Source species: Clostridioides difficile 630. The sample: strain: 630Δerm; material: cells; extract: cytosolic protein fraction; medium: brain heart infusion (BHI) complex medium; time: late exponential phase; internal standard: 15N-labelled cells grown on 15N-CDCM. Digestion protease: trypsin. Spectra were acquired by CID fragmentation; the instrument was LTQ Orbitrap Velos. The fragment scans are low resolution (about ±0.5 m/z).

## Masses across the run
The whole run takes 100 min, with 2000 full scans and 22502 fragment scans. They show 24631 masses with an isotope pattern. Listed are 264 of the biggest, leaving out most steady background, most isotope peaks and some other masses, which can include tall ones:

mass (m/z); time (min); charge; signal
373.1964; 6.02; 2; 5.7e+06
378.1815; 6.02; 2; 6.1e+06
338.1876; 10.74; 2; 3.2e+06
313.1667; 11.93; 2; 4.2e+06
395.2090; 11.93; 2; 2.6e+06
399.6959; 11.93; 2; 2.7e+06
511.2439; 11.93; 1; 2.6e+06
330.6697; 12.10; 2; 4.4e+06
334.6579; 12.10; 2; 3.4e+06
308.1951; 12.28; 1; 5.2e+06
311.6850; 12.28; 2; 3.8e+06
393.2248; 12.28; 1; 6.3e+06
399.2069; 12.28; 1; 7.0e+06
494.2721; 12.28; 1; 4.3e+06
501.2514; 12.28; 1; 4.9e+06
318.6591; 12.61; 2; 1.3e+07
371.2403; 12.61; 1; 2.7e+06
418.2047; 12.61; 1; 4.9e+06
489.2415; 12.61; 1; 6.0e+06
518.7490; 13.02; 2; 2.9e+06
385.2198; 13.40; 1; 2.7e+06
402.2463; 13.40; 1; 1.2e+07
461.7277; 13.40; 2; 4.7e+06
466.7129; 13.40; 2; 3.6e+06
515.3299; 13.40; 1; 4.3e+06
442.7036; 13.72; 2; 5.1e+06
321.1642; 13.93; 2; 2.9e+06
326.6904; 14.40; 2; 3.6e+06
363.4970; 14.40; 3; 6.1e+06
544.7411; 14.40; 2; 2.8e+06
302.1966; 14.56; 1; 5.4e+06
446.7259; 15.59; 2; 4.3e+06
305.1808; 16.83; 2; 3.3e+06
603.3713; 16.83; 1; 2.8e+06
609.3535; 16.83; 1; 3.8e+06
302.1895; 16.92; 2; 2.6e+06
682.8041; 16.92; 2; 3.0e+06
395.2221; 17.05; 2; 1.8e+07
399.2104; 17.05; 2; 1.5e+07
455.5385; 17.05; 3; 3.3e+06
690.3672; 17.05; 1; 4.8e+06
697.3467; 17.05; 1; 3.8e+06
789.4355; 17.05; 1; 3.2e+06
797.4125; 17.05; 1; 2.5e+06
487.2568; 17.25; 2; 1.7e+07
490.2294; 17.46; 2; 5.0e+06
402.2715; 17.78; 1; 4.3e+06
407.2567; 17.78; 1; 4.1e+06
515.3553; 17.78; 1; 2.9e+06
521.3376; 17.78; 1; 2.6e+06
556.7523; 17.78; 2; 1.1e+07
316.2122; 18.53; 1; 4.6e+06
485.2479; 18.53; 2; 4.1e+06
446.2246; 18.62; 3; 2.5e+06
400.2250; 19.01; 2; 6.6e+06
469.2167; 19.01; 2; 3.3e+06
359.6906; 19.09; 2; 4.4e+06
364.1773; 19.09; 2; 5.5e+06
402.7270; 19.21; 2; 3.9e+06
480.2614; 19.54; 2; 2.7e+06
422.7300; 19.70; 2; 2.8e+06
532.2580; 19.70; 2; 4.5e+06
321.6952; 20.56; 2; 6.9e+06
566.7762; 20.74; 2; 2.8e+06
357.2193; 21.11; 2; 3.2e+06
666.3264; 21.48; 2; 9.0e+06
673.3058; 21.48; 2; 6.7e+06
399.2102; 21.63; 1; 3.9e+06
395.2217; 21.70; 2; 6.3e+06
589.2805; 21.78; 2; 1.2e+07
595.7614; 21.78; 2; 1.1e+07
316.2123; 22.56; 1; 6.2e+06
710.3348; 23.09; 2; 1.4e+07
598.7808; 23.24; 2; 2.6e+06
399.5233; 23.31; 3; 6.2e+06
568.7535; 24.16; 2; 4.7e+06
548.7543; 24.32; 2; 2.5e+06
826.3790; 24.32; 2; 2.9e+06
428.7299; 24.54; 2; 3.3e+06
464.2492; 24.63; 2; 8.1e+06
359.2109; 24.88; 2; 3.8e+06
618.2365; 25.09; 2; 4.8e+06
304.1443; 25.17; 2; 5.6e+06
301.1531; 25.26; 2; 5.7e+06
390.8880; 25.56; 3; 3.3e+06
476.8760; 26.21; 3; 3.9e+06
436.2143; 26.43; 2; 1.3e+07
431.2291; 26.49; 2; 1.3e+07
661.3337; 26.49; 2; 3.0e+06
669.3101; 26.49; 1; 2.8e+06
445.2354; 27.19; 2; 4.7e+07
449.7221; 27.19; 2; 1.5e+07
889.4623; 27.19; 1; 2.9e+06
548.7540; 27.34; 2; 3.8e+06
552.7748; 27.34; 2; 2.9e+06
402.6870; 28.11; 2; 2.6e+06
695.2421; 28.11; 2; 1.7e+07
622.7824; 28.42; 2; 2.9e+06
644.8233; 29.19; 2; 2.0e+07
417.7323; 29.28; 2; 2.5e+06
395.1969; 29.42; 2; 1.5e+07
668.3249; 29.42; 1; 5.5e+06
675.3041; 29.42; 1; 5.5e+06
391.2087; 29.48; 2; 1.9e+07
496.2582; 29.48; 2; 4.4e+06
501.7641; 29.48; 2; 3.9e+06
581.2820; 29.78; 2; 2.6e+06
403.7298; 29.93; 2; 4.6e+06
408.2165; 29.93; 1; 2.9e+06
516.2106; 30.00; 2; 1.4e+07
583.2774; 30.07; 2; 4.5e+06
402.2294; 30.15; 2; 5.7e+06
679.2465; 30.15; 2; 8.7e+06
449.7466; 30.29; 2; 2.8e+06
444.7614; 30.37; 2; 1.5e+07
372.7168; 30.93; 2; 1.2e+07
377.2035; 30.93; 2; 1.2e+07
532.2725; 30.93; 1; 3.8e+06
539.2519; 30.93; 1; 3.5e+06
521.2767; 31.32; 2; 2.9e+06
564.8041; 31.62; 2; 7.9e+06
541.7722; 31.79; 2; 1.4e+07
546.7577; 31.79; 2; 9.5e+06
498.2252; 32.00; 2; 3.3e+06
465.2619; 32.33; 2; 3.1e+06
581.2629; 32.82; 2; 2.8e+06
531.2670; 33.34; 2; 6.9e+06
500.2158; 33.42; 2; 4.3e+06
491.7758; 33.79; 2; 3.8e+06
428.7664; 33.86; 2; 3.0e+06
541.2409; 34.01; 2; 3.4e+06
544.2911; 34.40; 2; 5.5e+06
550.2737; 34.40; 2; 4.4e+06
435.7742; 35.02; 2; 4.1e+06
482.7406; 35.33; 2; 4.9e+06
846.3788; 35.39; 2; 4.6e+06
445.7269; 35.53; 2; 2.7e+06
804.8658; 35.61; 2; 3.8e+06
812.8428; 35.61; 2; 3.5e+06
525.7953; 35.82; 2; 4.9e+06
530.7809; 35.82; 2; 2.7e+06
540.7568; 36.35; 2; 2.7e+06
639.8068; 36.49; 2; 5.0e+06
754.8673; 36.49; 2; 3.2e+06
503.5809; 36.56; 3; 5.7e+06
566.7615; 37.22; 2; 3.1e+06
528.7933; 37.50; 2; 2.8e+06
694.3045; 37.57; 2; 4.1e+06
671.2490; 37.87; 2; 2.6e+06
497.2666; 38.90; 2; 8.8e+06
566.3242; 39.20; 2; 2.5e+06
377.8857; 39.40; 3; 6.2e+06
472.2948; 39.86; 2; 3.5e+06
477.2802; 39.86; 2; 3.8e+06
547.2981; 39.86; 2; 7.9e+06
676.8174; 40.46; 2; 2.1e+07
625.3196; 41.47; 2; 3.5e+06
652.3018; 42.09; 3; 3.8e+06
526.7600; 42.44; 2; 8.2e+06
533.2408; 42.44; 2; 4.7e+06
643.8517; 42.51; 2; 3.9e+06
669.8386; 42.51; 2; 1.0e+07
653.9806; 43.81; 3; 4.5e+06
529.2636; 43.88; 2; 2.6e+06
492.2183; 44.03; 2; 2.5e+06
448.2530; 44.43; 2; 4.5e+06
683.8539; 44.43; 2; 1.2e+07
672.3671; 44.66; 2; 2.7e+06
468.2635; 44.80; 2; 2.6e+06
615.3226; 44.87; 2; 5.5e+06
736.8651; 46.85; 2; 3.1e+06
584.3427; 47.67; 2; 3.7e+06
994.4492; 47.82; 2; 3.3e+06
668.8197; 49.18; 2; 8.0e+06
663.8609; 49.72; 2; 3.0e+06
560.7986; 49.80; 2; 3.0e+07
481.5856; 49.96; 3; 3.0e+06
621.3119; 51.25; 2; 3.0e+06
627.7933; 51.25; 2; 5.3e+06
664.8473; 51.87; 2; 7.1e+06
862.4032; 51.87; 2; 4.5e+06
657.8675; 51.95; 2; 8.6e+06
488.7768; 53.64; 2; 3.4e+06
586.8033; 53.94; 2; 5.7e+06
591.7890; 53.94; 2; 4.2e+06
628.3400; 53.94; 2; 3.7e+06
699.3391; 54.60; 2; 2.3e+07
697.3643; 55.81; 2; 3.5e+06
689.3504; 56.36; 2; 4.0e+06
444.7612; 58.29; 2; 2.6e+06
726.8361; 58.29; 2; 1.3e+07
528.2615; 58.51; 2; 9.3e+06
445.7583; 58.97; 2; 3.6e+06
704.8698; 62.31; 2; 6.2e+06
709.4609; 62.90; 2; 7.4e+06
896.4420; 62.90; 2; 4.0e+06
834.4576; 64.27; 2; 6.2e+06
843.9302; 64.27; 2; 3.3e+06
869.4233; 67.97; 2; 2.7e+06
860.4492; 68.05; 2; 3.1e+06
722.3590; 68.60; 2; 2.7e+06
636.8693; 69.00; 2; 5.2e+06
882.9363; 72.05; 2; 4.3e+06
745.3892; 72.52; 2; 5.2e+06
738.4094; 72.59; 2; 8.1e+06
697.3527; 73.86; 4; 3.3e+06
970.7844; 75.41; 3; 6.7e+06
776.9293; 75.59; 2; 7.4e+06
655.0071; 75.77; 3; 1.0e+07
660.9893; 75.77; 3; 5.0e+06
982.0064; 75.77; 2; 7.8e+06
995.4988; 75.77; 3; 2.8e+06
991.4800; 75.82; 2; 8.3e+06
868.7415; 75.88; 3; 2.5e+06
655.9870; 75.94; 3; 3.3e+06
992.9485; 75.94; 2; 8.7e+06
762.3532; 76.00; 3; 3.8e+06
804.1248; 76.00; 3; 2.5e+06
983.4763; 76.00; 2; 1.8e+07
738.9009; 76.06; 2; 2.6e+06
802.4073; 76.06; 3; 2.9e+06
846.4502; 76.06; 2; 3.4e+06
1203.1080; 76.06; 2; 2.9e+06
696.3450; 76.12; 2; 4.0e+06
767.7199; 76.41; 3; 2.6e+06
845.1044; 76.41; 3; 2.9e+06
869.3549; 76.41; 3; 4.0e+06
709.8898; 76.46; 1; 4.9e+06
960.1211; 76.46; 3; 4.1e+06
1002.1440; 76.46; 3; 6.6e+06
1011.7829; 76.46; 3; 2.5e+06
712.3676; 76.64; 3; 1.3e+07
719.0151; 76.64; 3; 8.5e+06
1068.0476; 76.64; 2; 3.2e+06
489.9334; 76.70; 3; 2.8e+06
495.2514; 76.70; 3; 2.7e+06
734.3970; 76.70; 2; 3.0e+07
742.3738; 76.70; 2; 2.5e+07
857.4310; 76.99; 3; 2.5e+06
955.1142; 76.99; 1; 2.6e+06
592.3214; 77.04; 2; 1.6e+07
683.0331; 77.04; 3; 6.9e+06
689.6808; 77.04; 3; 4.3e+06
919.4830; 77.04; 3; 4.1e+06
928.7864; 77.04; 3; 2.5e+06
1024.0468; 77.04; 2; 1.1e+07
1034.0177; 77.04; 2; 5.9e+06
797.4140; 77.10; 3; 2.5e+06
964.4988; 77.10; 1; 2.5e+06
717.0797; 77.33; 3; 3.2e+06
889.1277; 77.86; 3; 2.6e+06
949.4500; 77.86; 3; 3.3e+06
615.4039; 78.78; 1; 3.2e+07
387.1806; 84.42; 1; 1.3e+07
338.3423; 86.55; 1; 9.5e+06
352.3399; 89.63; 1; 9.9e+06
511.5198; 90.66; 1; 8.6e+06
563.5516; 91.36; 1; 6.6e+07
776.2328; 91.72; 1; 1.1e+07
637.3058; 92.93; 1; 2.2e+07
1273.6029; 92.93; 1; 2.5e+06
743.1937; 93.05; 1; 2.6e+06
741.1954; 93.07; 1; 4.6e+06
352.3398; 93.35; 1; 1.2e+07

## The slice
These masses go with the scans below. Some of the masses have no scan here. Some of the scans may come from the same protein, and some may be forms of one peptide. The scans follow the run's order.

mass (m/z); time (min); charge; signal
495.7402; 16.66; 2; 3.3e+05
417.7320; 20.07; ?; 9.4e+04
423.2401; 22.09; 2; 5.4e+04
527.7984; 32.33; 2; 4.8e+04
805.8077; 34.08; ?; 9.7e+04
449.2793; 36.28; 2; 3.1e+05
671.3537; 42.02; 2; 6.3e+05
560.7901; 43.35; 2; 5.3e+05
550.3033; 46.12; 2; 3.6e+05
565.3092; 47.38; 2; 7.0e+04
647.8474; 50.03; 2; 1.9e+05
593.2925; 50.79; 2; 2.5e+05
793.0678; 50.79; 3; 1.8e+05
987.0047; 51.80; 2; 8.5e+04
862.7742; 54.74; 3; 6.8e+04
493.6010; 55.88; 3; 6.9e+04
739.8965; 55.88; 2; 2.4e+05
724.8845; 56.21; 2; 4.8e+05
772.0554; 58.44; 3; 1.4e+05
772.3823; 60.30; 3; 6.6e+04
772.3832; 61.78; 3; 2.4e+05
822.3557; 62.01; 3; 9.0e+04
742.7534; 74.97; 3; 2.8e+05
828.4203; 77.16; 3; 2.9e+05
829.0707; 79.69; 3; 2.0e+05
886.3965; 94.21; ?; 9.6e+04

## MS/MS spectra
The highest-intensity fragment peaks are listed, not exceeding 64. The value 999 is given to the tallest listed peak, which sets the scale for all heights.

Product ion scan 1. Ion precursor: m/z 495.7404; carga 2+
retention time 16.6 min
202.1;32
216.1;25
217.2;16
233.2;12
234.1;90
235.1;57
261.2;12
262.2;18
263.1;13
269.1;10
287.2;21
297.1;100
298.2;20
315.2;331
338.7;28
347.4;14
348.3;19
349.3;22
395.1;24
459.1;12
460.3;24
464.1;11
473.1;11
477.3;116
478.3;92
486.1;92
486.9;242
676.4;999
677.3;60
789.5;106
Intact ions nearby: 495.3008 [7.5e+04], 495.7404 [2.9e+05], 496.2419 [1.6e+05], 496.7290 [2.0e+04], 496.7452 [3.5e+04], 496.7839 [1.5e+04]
Match: NSIPSDTEK
How sure: 90%
What each peak is: 202.1 [b2]; 287.2 [a3]; 297.1 [b3-H2O]; 315.2 [b3]; 338.7 [y6^2]; 486.9 [p-H2O^2]; 676.4 [y6]; 677.3 [y6 13C]; 789.5 [y7]

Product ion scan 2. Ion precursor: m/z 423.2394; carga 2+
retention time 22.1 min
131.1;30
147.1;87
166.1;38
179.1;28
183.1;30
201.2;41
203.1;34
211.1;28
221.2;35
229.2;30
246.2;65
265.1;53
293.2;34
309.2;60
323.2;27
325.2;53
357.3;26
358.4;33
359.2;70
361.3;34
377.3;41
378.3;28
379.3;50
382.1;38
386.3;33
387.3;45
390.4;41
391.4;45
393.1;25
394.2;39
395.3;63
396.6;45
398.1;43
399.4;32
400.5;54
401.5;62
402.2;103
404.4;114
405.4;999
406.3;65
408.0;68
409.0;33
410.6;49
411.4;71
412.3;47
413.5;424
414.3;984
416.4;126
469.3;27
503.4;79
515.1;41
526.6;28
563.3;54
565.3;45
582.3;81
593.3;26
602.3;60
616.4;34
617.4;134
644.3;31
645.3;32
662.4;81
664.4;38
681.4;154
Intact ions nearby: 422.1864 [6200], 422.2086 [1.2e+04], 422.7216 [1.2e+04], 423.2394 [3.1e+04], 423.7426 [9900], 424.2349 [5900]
Match: EVNSGLVK
How sure: 99%
What each peak is: 147.1 [y1]; 201.2 [a2]; 211.1 [b2-H2O]; 246.2 [y2]; 325.2 [b3-H2O]; 359.2 [y3]; 402.2 [a4]; 414.3 [p-H2O^2]; 416.4 [y4]; 503.4 [y5]; 582.3 [b6-H2O]; 617.4 [y6]; 681.4 [b7-H2O]

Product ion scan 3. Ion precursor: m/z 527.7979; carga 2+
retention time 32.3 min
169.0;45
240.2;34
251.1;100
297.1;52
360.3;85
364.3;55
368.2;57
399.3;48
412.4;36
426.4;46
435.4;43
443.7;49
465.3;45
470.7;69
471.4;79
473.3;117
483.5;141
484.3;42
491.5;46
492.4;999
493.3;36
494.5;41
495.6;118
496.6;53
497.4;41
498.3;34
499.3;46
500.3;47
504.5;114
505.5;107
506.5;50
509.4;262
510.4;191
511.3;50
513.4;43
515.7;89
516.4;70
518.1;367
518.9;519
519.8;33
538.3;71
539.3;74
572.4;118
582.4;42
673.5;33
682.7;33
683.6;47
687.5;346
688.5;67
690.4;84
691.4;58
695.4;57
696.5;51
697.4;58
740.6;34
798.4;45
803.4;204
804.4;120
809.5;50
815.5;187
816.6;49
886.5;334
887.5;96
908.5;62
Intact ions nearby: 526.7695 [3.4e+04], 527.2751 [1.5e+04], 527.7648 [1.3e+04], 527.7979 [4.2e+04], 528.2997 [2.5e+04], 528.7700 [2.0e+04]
Match: APAQDVINVK
How sure: 99%
What each peak is: 240.2 [b3]; 360.3 [y3]; 368.2 [b4]; 465.3 [b5-H2O]; 473.3 [y4]; 483.5 [y9-H2O^2]; 492.4 [y9^2]; 518.9 [p-H2O^2]; 572.4 [y5]; 582.4 [b6]; 687.5 [y6]; 688.5 [y6 13C]; 695.4 [b7]; 798.4 [y7-NH3]; 809.5 [b8]; 815.5 [y7]; 816.6 [y7 13C]; 886.5 [y8]; 887.5 [y8 13C]; 908.5 [b9]

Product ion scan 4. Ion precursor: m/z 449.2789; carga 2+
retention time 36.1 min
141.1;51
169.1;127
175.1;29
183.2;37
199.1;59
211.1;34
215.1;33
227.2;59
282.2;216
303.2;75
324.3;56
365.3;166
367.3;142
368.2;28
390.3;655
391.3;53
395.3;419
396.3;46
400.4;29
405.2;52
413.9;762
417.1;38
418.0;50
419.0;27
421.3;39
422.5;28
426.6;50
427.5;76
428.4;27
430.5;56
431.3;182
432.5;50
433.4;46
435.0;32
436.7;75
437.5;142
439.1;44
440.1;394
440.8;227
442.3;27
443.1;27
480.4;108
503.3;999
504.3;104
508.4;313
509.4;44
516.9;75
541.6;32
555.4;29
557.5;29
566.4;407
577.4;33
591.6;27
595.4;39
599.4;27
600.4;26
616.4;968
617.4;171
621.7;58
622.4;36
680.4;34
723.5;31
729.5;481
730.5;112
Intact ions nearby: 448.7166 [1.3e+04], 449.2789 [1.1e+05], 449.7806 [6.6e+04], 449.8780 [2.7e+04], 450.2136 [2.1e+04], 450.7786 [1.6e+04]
Match: APILLSQR
How sure: 99%
What each peak is: 141.1 [a2]; 169.1 [b2]; 175.1 [y1]; 282.2 [b3]; 303.2 [y2]; 365.3 [y6^2]; 367.3 [a4]; 390.3 [y3]; 391.3 [y3 13C]; 395.3 [b4]; 396.3 [b4 13C]; 413.9 [y7^2]; 440.1 [p-H2O^2]; 480.4 [a5]; 503.3 [y4]; 504.3 [y4 13C]; 508.4 [b5]; 509.4 [b5 13C]; 577.4 [b6-H2O]; 595.4 [b6]; 616.4 [y5]; 617.4 [y5 13C]; 723.5 [b7]; 729.5 [y6]; 730.5 [y6 13C]

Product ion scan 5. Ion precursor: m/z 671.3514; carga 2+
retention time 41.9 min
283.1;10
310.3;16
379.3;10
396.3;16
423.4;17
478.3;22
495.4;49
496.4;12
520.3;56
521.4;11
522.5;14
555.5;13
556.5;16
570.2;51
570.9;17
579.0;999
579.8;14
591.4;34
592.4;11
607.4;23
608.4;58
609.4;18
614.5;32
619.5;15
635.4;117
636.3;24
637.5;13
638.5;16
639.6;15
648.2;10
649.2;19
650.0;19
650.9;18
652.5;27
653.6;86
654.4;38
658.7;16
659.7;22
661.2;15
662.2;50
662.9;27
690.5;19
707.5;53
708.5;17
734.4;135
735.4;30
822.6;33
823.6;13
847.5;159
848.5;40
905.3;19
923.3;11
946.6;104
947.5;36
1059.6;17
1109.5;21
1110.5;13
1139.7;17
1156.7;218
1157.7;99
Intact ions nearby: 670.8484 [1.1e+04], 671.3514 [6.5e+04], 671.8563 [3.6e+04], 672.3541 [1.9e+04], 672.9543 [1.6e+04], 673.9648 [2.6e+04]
Match: NAPIVLVDGNSDK
How sure: 99%
What each peak is: 478.3 [b5-NH3]; 495.4 [b5]; 496.4 [b5 13C]; 520.3 [y5]; 521.4 [y5 13C]; 579.0 [y11^2]; 591.4 [b6-NH3]; 592.4 [b6-NH3 13C]; 608.4 [b6]; 609.4 [b6 13C]; 614.5 [y12^2]; 635.4 [y6]; 636.3 [y6 13C]; 707.5 [b7]; 708.5 [b7 13C]; 734.4 [y7]; 735.4 [y7 13C]; 822.6 [b8]; 823.6 [b8 13C]; 847.5 [y8]; 848.5 [y8 13C]; 946.6 [y9]; 947.5 [y9 13C]; 1156.7 [y11]; 1157.7 [y11 13C]

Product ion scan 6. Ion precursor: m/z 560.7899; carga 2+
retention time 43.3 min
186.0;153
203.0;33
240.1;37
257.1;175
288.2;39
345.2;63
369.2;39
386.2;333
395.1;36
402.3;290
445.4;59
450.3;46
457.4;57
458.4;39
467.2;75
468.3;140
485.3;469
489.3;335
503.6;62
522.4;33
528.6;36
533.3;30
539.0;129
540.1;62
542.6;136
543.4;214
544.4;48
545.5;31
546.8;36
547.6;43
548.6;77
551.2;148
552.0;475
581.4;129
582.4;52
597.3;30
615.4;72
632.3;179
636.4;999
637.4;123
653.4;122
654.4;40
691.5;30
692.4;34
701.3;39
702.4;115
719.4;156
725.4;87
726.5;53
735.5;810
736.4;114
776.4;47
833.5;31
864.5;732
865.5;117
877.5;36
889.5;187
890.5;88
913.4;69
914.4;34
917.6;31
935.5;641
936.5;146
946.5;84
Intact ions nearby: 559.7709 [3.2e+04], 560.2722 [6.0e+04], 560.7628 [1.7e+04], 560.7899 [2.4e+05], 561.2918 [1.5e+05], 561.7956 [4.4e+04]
Match: NAAEVFSGGIR
How sure: 99%
What each peak is: 186.0 [b2]; 240.1 [b3-NH3]; 257.1 [b3]; 288.2 [y2]; 345.2 [y3]; 369.2 [b4-NH3]; 386.2 [b4]; 402.3 [y4]; 467.2 [b5-H2O]; 468.3 [b5-NH3 or y9^2]; 485.3 [b5]; 489.3 [y5]; 552.0 [p-H2O^2]; 615.4 [b6-NH3]; 632.3 [b6]; 636.4 [y6]; 637.4 [y6 13C]; 701.3 [b7-H2O]; 702.4 [b7-NH3]; 719.4 [b7]; 735.5 [y7]; 736.4 [y7 13C]; 776.4 [b8]; 833.5 [b9]; 864.5 [y8]; 865.5 [y8 13C]; 917.6 [y9-H2O]; 935.5 [y9]; 936.5 [y9 13C]; 946.5 [b10]

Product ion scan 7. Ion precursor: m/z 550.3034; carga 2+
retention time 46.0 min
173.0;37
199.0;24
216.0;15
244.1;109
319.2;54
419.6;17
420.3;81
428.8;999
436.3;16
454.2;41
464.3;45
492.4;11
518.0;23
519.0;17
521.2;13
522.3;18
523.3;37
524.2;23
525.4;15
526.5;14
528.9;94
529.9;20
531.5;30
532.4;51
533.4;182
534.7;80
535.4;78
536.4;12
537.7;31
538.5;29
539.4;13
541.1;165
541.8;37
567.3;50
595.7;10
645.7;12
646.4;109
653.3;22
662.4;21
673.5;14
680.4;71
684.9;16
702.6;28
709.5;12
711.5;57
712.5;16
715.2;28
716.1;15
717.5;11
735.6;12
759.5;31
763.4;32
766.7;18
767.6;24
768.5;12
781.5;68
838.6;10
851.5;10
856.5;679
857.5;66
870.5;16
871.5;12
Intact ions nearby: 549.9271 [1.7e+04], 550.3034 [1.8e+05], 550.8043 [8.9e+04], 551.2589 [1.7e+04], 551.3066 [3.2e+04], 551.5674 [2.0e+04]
Match: DGAPIILTDGK
How sure: 99%
What each peak is: 173.0 [b2]; 244.1 [b3]; 319.2 [y3]; 420.3 [y4]; 428.8 [y8^2]; 454.2 [b5]; 464.3 [y9^2]; 533.4 [y5]; 541.1 [p-H2O^2]; 567.3 [b6]; 646.4 [y6]; 662.4 [b7-H2O]; 680.4 [b7]; 759.5 [y7]; 763.4 [b8-H2O]; 781.5 [b8]; 856.5 [y8]; 857.5 [y8 13C]

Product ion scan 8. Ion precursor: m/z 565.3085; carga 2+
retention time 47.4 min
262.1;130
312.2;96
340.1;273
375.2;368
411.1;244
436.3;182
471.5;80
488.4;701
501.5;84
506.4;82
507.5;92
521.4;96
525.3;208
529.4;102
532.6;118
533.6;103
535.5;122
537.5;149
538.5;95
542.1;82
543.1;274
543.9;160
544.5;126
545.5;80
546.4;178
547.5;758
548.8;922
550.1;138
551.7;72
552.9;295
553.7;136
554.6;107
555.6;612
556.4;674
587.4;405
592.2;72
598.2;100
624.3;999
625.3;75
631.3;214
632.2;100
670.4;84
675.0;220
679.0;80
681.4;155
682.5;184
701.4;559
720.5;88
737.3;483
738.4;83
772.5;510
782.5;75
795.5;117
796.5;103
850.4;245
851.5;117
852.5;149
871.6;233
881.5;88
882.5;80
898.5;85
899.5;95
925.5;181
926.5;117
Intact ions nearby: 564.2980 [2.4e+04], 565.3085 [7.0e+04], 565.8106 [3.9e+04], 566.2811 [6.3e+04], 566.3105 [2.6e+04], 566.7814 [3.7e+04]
Match: EEVANVILDK
How sure: 99%
What each peak is: 262.1 [y2]; 340.1 [b3-H2O]; 375.2 [y3]; 411.1 [b4-H2O]; 436.3 [y8^2]; 488.4 [y4]; 525.3 [b5-H2O]; 556.4 [p-H2O^2]; 587.4 [y5]; 624.3 [b6-H2O]; 701.4 [y6]; 772.5 [y7]; 871.6 [y8]

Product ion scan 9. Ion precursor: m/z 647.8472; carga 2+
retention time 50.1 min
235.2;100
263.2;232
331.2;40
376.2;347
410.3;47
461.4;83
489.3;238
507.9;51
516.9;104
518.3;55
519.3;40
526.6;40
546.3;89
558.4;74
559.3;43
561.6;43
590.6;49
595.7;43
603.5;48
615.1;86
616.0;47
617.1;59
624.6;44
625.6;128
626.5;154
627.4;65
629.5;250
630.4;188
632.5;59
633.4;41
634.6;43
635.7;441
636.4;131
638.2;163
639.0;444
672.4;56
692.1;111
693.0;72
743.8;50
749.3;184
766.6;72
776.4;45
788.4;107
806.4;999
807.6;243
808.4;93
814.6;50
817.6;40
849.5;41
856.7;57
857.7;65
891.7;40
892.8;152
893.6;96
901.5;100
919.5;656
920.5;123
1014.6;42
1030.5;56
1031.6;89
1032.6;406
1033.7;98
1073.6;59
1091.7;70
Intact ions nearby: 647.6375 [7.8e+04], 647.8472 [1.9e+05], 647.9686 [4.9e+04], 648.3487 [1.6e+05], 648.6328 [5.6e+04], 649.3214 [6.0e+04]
Match: VYIIGTEDSIGK
How sure: 99%
What each peak is: 235.2 [a2]; 263.2 [b2]; 376.2 [b3]; 461.4 [a4]; 489.3 [b4]; 516.9 [y10^2]; 518.3 [a5]; 519.3 [y5]; 546.3 [b5]; 639.0 [p-H2O^2]; 749.3 [y7]; 776.4 [b7]; 788.4 [y8-H2O]; 806.4 [y8]; 807.6 [y8 13C]; 901.5 [y9-H2O]; 919.5 [y9]; 920.5 [y9 13C]; 1014.6 [y10-H2O]; 1032.6 [y10]; 1033.7 [y10 13C]; 1073.6 [b10-H2O]; 1091.7 [b10]

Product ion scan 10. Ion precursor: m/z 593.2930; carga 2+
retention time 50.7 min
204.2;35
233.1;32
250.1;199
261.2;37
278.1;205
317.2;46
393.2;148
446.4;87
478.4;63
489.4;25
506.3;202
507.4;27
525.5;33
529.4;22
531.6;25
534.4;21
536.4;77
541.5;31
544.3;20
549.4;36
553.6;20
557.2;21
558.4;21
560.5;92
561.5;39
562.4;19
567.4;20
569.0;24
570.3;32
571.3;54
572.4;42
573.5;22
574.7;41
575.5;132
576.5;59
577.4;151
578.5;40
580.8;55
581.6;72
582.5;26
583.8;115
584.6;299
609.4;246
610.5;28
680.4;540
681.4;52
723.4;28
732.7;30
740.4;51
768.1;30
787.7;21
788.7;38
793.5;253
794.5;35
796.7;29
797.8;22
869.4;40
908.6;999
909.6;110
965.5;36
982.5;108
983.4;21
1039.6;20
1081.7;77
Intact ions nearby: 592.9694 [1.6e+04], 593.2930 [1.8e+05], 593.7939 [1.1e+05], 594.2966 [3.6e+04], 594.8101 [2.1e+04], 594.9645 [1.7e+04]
Match: NYDIAYEIGK
How sure: 99%
What each peak is: 204.2 [y2]; 250.1 [a2]; 261.2 [b2-NH3]; 278.1 [b2]; 317.2 [y3]; 393.2 [b3]; 446.4 [y4]; 489.4 [b4-NH3]; 506.3 [b4]; 507.4 [b4 13C]; 536.4 [y9^2]; 577.4 [b5]; 578.5 [b5 13C]; 584.6 [p-H2O^2]; 609.4 [y5]; 610.5 [y5 13C]; 680.4 [y6]; 681.4 [y6 13C]; 723.4 [b6-NH3]; 740.4 [b6]; 793.5 [y7]; 794.5 [y7 13C]; 869.4 [b7]; 908.6 [y8]; 909.6 [y8 13C]; 965.5 [b8-NH3]; 982.5 [b8]; 983.4 [b8 13C]; 1039.6 [b9]

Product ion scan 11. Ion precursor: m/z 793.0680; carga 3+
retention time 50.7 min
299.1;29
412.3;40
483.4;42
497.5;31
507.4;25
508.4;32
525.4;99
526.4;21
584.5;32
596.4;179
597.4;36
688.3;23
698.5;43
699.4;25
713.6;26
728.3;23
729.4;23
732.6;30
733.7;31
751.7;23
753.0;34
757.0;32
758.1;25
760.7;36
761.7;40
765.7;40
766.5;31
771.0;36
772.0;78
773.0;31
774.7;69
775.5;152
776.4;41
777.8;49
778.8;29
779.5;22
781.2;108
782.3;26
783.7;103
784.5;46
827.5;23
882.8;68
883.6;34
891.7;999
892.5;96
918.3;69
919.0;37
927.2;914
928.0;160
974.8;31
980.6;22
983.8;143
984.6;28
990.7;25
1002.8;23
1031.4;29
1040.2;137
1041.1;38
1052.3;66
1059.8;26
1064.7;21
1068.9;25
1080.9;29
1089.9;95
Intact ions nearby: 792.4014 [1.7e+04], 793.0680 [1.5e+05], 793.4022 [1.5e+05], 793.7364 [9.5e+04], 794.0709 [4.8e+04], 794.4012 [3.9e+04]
Match: AQVLIAPAM(+15.99)NTNM(+15.99)YENPIVQK
How sure: 99%
What each peak is: 299.1 [b3]; 412.3 [b4]; 525.4 [b5]; 526.4 [b5 13C]; 584.5 [y5]; 596.4 [b6]; 597.4 [b6 13C]; 698.5 [y6]; 699.4 [y6 13C]; 827.5 [y7]; 891.7 [y15^2]; 927.2 [y16^2]; 983.8 [y17^2]; 990.7 [y8]; 1040.2 [y18^2]; 1089.9 [y19^2]

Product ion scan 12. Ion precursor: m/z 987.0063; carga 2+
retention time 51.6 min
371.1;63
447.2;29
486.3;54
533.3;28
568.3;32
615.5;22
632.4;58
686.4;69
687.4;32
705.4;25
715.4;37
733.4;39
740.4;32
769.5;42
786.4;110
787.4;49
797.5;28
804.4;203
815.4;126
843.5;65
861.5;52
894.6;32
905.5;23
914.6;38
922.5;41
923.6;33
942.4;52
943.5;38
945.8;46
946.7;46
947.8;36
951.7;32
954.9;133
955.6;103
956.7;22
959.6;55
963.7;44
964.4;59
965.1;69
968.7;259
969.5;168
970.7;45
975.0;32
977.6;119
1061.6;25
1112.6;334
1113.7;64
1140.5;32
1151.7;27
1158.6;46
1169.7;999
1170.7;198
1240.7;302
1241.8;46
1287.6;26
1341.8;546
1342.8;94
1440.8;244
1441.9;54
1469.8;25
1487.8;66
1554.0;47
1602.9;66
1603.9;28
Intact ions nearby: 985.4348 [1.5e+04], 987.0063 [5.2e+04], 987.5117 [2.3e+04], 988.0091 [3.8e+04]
Match: GQSM(+15.99)IVTAGPTVESIDPVR
How sure: 99%
What each peak is: 486.3 [y4]; 533.3 [b5]; 615.5 [b6-NH3]; 632.4 [b6]; 686.4 [y6]; 687.4 [y6 13C]; 705.4 [a7]; 715.4 [b7-H2O]; 733.4 [b7]; 786.4 [b8-H2O]; 797.5 [y7-H2O]; 804.4 [b8]; 815.4 [y7]; 843.5 [b9-H2O]; 861.5 [b9]; 894.6 [y17^2]; 914.6 [y8]; 1112.6 [y10]; 1113.7 [y10 13C]; 1151.7 [y11-H2O]; 1158.6 [b12]; 1169.7 [y11]; 1170.7 [y11 13C]; 1240.7 [y12]; 1241.8 [y12 13C]; 1287.6 [b13]; 1341.8 [y13]; 1342.8 [y13 13C]; 1440.8 [y14]; 1441.9 [y14 13C]; 1469.8 [b15-H2O]; 1487.8 [b15]; 1554.0 [y15]; 1602.9 [b16]; 1603.9 [b16 13C]

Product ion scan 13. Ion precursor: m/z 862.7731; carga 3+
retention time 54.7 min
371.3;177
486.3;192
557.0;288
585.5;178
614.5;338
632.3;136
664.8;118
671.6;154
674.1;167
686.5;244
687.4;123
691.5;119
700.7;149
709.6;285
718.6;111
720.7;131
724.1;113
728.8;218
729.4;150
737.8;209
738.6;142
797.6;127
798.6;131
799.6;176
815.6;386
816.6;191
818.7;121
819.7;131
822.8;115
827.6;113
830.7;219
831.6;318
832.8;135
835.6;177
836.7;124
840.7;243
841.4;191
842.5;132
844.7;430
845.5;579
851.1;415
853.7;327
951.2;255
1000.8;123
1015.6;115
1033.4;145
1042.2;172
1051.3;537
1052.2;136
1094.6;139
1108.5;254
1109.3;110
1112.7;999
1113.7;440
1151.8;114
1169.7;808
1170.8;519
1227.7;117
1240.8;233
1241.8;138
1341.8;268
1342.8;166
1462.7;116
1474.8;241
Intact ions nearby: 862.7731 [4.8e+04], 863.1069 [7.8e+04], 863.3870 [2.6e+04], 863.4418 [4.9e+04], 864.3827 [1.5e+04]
Compared with scan 12, this peptide measures about 613.30 Da heavier. The peaks in common include that scan's y6, y7, y10, y11, y12 and y13. Moved by the same mass: that scan's b9 to 1474.8 (b14 here).
Match: EQDLKGQSM(+15.99)IVTAGPTVESIDPVR
How sure: 99%
What each peak is: 371.3 [y3]; 486.3 [b4 or y4]; 557.0 [y10^2]; 585.5 [y11^2]; 614.5 [b5]; 671.6 [y13^2 or b6]; 674.1 [b12^2]; 686.5 [y6]; 687.4 [y6 13C]; 700.7 [b13-H2O^2]; 709.6 [b13^2]; 737.8 [b14^2]; 799.6 [b7]; 815.6 [y7]; 816.6 [y7 13C]; 851.1 [y16^2]; 951.2 [b18^2]; 1015.6 [y9]; 1042.2 [b20-H2O^2 or y20-H2O^2]; 1051.3 [y20^2 or b20^2]; 1094.6 [y10-H2O]; 1112.7 [y10]; 1113.7 [y10 13C]; 1169.7 [y11]; 1170.8 [y11 13C]; 1227.7 [b11-H2O]; 1240.8 [y12]; 1241.8 [y12 13C]; 1341.8 [y13]; 1342.8 [y13 13C]; 1474.8 [b14]

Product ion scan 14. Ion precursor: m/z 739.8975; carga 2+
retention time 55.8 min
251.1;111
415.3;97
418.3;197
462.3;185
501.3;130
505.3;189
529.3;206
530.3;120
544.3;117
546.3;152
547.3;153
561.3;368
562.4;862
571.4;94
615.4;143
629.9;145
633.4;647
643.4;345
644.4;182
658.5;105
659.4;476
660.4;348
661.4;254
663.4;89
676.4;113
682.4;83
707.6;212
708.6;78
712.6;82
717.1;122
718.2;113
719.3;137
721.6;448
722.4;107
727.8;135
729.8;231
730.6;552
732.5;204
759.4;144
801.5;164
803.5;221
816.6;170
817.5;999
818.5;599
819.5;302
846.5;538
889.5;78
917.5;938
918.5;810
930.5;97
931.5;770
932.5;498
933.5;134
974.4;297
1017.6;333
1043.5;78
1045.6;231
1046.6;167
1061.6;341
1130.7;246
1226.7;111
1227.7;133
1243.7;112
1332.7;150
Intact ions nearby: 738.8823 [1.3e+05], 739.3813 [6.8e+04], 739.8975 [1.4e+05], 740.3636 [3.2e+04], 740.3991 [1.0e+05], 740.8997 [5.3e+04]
Match: GYQLVDAVAGSSIAK
How sure: 99%
What each peak is: 418.3 [y4]; 462.3 [b4]; 505.3 [y5]; 544.3 [b5-NH3 or y6-H2O]; 561.3 [b5]; 562.4 [y6]; 615.4 [y7-H2O]; 629.9 [y13^2]; 633.4 [y7]; 659.4 [b6-NH3]; 676.4 [b6]; 730.6 [p-H2O^2]; 732.5 [y8]; 803.5 [y9]; 846.5 [b8]; 889.5 [a9]; 917.5 [b9]; 918.5 [y10]; 974.4 [b10]; 1017.6 [y11]; 1043.5 [b11-H2O]; 1061.6 [b11]; 1130.7 [y12]; 1243.7 [b13-H2O]; 1332.7 [b14]

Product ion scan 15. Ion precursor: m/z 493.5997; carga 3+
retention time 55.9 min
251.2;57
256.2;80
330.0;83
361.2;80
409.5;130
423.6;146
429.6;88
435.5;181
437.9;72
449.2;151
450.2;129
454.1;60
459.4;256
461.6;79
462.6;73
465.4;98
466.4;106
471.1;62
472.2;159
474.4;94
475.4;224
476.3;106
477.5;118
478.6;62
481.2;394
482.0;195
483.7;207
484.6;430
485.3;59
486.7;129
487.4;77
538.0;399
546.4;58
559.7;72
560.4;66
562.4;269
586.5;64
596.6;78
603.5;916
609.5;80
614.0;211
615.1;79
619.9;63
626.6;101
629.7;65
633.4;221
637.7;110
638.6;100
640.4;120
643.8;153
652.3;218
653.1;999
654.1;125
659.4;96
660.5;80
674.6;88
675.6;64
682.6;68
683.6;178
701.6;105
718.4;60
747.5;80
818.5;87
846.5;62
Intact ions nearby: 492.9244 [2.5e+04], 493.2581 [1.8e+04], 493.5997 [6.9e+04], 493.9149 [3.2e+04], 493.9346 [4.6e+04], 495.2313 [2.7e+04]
Same neutral mass as scan 14, in a different charge state and at about the same time. Recurring here: scan 14's b8, y6 and y7.
Match: GYQLVDAVAGSSIAK
How sure: 90%
What each peak is: 459.4 [b9^2]; 487.4 [y5-H2O]; 562.4 [y6]; 633.4 [y7]; 747.5 [b7]; 846.5 [b8]

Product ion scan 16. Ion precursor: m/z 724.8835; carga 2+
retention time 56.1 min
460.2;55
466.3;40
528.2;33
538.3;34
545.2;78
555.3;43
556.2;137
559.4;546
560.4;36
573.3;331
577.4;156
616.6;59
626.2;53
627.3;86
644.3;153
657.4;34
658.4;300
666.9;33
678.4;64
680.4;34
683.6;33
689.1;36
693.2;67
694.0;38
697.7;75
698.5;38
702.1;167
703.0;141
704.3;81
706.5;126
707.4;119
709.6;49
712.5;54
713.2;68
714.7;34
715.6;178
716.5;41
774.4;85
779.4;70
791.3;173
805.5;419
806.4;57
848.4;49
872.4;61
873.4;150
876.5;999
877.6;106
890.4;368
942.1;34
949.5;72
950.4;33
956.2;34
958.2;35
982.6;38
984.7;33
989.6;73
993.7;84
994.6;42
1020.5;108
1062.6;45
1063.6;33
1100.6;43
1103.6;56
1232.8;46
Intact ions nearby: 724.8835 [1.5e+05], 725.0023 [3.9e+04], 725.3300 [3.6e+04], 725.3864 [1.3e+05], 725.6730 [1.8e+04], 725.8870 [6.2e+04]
Match: SEENIAFVPLTTK
How sure: 99%
What each peak is: 460.2 [b4]; 545.2 [a5]; 555.3 [b5-H2O]; 556.2 [b5-NH3]; 559.4 [y5]; 560.4 [y5 13C]; 573.3 [b5]; 626.2 [b6-H2O]; 627.3 [b6-NH3]; 644.3 [b6]; 658.4 [y6]; 774.4 [b7-NH3]; 791.3 [b7]; 805.5 [y7]; 806.4 [y7 13C]; 872.4 [b8-H2O]; 873.4 [b8-NH3]; 876.5 [y8]; 877.6 [y8 13C]; 890.4 [b8]; 989.6 [y9]; 1100.6 [b10]; 1103.6 [y10]; 1232.8 [y11]

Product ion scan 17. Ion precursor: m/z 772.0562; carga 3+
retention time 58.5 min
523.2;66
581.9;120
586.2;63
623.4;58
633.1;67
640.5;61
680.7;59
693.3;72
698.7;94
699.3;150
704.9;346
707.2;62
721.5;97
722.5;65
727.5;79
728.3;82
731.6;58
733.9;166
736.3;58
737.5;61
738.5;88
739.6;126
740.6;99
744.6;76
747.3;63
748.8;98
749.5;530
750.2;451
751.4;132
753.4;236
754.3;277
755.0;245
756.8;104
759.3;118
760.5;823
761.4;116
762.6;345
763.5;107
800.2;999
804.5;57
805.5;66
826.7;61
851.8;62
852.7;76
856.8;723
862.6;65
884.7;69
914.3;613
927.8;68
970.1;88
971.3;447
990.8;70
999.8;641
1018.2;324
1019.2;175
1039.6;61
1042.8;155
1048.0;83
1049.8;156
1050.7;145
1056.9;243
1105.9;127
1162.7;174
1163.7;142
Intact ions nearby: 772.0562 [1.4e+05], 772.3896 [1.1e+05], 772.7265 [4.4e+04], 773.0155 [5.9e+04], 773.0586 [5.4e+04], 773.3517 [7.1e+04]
Match: DSNGNDLTPELIGNINTDKVGK
How sure: 90%
What each peak is: 586.2 [b6-NH3]; 704.9 [y20^3]; 733.9 [y21^3]; 749.5 [y14^2]; 800.2 [y15^2]; 856.8 [y16^2]; 914.3 [y17^2 or b9]; 971.3 [y18^2]; 999.8 [y19^2]; 1056.9 [y20^2]

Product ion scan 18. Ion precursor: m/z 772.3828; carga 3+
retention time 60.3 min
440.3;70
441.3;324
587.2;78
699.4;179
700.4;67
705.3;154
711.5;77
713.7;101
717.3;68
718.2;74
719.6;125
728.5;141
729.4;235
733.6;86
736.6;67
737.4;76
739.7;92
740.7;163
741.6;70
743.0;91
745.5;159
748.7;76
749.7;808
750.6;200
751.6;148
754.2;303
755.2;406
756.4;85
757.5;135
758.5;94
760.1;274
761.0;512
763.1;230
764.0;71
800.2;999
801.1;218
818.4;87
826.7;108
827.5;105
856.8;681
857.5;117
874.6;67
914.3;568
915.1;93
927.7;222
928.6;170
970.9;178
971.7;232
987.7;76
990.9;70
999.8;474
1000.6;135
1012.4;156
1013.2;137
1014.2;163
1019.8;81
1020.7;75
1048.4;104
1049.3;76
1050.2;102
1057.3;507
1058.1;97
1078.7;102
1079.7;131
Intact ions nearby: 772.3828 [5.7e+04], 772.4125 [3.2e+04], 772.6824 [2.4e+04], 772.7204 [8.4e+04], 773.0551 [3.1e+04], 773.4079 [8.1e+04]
Relative to scan 17, this peptide measures about 0.98 Da heavier. Shared peaks include that scan's y14^2, y15^2, y16^2, y18^2, y19^2, y20^2 and y20^3.
Match: DSN(+0.98)GNDLTPELIGNINTDKVGK
How sure: 75%
Other contenders: DSNGN(+0.98)DLTPELIGNINTDKVGK (prob. 10%); something unlisted (prob. 15%)
What each peak is, taking the likeliest candidate: 587.2 [b6-NH3]; 705.3 [y20^3]; 717.3 [b7]; 749.7 [y14^2]; 800.2 [y15^2]; 818.4 [b8]; 856.8 [y16^2]; 874.6 [y8]; 914.3 [y17^2]; 970.9 [y18^2]; 999.8 [y19^2]; 1057.3 [y20^2]

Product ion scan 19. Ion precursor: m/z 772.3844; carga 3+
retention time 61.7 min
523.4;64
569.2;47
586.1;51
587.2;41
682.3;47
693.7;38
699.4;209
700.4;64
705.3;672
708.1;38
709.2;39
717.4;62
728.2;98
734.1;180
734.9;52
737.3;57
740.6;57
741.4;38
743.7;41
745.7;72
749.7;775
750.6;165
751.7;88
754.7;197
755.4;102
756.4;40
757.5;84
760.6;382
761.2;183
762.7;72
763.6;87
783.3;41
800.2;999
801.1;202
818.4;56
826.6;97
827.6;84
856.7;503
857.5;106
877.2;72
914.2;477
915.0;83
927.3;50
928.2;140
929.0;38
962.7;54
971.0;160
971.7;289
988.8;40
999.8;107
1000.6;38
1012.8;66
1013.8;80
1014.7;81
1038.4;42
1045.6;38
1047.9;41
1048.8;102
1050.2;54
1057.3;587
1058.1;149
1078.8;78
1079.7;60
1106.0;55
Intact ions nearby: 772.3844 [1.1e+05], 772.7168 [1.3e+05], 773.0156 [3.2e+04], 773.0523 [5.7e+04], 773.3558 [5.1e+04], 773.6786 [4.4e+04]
Against scan 17, this peptide measures about 0.98 Da heavier. The peaks in common include that scan's y14^2, y15^2, y16^2, y18^2, y19^2, y20^2, y20^3 and y21^3.
Match: DSN(+0.98)GNDLTPELIGNINTDKVGK
How sure: 90%
Other contenders: DSNGN(+0.98)DLTPELIGNINTDKVGK (prob. 5%)
What each peak is, taking the likeliest candidate: 705.3 [y20^3]; 717.4 [b7]; 734.1 [y21^3]; 749.7 [y14^2]; 761.2 [y7]; 800.2 [y15^2]; 818.4 [b8]; 856.7 [y16^2]; 914.2 [y17^2]; 971.0 [y18^2]; 999.8 [y19^2]; 1045.6 [y10]; 1057.3 [y20^2]

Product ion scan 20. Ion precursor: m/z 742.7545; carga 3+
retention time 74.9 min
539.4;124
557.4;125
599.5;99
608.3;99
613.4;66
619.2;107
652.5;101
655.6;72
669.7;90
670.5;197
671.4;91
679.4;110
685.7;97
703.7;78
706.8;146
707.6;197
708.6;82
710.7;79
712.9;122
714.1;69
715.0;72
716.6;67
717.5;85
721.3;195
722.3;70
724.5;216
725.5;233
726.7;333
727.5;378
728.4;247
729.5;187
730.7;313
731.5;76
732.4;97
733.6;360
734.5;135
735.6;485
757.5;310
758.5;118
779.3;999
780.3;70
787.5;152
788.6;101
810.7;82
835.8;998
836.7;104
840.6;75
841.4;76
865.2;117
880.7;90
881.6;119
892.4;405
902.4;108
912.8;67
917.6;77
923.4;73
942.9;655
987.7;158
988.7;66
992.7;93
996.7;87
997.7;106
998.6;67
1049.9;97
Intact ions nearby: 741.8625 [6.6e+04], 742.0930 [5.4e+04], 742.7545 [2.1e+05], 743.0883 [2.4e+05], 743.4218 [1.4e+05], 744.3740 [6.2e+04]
Match: GADVTLISGPTNLFIPQNLKK
How sure: 99%
What each peak is: 539.4 [b6-H2O]; 557.4 [b6]; 613.4 [y5-NH3]; 652.5 [b7-H2O]; 670.5 [b7]; 671.4 [b7 13C]; 727.5 [y6]; 735.6 [y13^2]; 757.5 [b8]; 758.5 [b8 13C]; 779.3 [y14^2]; 835.8 [y15^2]; 840.6 [y7]; 892.4 [y16^2]; 942.9 [y17^2]; 987.7 [y8]; 988.7 [y8 13C]; 1049.9 [y19^2]

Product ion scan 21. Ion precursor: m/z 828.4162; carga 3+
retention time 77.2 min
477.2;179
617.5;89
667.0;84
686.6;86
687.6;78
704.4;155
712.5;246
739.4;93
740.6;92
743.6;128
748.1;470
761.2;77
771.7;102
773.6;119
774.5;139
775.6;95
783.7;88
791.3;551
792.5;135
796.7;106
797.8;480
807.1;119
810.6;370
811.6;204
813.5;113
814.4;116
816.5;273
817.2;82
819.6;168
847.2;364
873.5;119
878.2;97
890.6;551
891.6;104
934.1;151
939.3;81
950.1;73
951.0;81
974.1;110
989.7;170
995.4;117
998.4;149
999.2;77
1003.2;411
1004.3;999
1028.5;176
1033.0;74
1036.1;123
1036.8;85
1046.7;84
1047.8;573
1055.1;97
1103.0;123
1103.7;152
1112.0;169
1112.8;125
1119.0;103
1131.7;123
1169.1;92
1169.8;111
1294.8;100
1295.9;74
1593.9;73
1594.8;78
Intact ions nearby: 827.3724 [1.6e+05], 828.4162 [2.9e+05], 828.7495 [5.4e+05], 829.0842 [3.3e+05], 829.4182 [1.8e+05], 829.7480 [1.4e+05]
Match: FVQIESAQDLYEAVVSNLSENK
How sure: 99%
What each peak is: 477.2 [y4]; 617.5 [b5]; 704.4 [y6 or b6]; 712.5 [b12^2]; 748.1 [b13^2]; 774.5 [y7-NH3]; 791.3 [y7 or y14^2]; 797.8 [b14^2]; 847.2 [b15^2]; 873.5 [y8-NH3]; 934.1 [y17^2]; 989.7 [y9 or y18-H2O^2]; 995.4 [b18-H2O^2]; 998.4 [y18^2]; 1004.3 [b18^2]; 1047.8 [b19^2]; 1055.1 [y19^2]; 1112.0 [b20^2]; 1119.0 [y20^2]; 1131.7 [b10]; 1169.1 [b21^2 or y21^2]; 1294.8 [b11]; 1295.9 [b11 13C]; 1593.9 [b14]; 1594.8 [b14 13C]

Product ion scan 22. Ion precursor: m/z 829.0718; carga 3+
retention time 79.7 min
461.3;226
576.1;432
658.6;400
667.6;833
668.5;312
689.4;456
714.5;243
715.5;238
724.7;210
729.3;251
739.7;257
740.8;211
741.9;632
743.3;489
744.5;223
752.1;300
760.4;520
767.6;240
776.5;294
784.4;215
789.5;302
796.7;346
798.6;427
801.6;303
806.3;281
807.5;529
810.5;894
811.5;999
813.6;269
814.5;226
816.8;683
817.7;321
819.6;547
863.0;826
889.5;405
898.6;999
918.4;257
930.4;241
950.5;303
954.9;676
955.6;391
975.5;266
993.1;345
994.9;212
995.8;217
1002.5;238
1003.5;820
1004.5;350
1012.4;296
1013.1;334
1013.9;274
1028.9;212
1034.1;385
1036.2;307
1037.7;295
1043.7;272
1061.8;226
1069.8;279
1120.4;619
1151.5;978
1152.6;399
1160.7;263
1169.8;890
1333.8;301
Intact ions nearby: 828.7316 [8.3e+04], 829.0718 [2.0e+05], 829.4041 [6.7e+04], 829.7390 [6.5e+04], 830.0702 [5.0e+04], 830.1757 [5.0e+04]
Match: SREEMEELFPYALEAIDNTVK with an M+1 precursor
How sure: 99%
What each peak is: 461.3 [y4]; 667.6 [y12^2]; 689.4 [y6]; 741.9 [b12^2]; 760.4 [y7]; 798.6 [b13^2]; 863.0 [b14^2]; 889.5 [y8]; 898.6 [b15^2]; 954.9 [b16^2]; 1002.5 [y9]; 1012.4 [b17^2]; 1069.8 [b18^2]; 1120.4 [b19^2]; 1151.5 [b9]; 1152.6 [b9 13C]; 1160.7 [b20-H2O^2]; 1169.8 [b20^2]; 1333.8 [y12]

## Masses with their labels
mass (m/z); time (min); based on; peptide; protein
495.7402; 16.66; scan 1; NSIPSDTEK; cwp12
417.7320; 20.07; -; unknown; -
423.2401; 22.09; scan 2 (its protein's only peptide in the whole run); EVNSGLVK; dnaE (rests on one peptide)
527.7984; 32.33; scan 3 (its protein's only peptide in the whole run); APAQDVINVK; Peptidase T, M20B family (Q181C0) (rests on one peptide)
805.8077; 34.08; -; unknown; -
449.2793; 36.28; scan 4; APILLSQR; cwp12
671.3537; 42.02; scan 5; NAPIVLVDGNSDK; cwp12
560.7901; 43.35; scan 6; NAAEVFSGGIR; cwp12
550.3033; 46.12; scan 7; DGAPIILTDGK; cwp12 (or a close relative)
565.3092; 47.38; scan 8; EEVANVILDK; coaBC
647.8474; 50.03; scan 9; VYIIGTEDSIGK; cwp12
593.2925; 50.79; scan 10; NYDIAYEIGK; coaBC
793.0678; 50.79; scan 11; AQVLIAPAM(+15.99)NTNM(+15.99)YENPIVQK; coaBC
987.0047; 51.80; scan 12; GQSM(+15.99)IVTAGPTVESIDPVR; coaBC
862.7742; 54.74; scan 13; EQDLKGQSM(+15.99)IVTAGPTVESIDPVR; coaBC
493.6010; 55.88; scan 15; GYQLVDAVAGSSIAK; cwp12
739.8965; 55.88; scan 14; GYQLVDAVAGSSIAK; cwp12
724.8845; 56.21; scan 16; SEENIAFVPLTTK; cwp12
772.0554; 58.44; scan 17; DSNGNDLTPELIGNINTDKVGK; cwp12
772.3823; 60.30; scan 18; DSN(+0.98)GNDLTPELIGNINTDKVGK (site uncertain); cwp12
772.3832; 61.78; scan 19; DSN(+0.98)GNDLTPELIGNINTDKVGK (site uncertain); cwp12
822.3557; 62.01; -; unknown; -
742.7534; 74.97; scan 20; GADVTLISGPTNLFIPQNLKK; coaBC
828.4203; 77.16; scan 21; FVQIESAQDLYEAVVSNLSENK; coaBC
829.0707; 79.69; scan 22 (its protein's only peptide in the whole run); SREEMEELFPYALEAIDNTVK with an M+1 precursor; dnaE (rests on one peptide)
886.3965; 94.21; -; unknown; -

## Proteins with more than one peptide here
- Scans 1, 4, 5, 6, 7, 9, 14, 15, 16, 17, 18 and 19: 9 peptides of Cell wall binding protein cwp12 (cwp12, Q183N1). These scans cover residues 78-94, 102-113, 176-186, 248-275, 335-356 and 447-470 of its 528 residues. 1 of the peptides could also come from a close relative.
- Scans 2 and 22: 2 peptides of DNA polymerase III subunit alpha (dnaE, Q180P3). These scans cover residues 186-193 and 248-268 of its 1189 residues.
- Scans 8, 10, 11, 12, 13, 20 and 21: 7 peptides of Coenzyme A biosynthesis bifunctional protein CoaBC (coaBC, Q182S7). These scans cover residues 115-135, 182-205, 227-269, 304-313 and 383-392 of its 399 residues.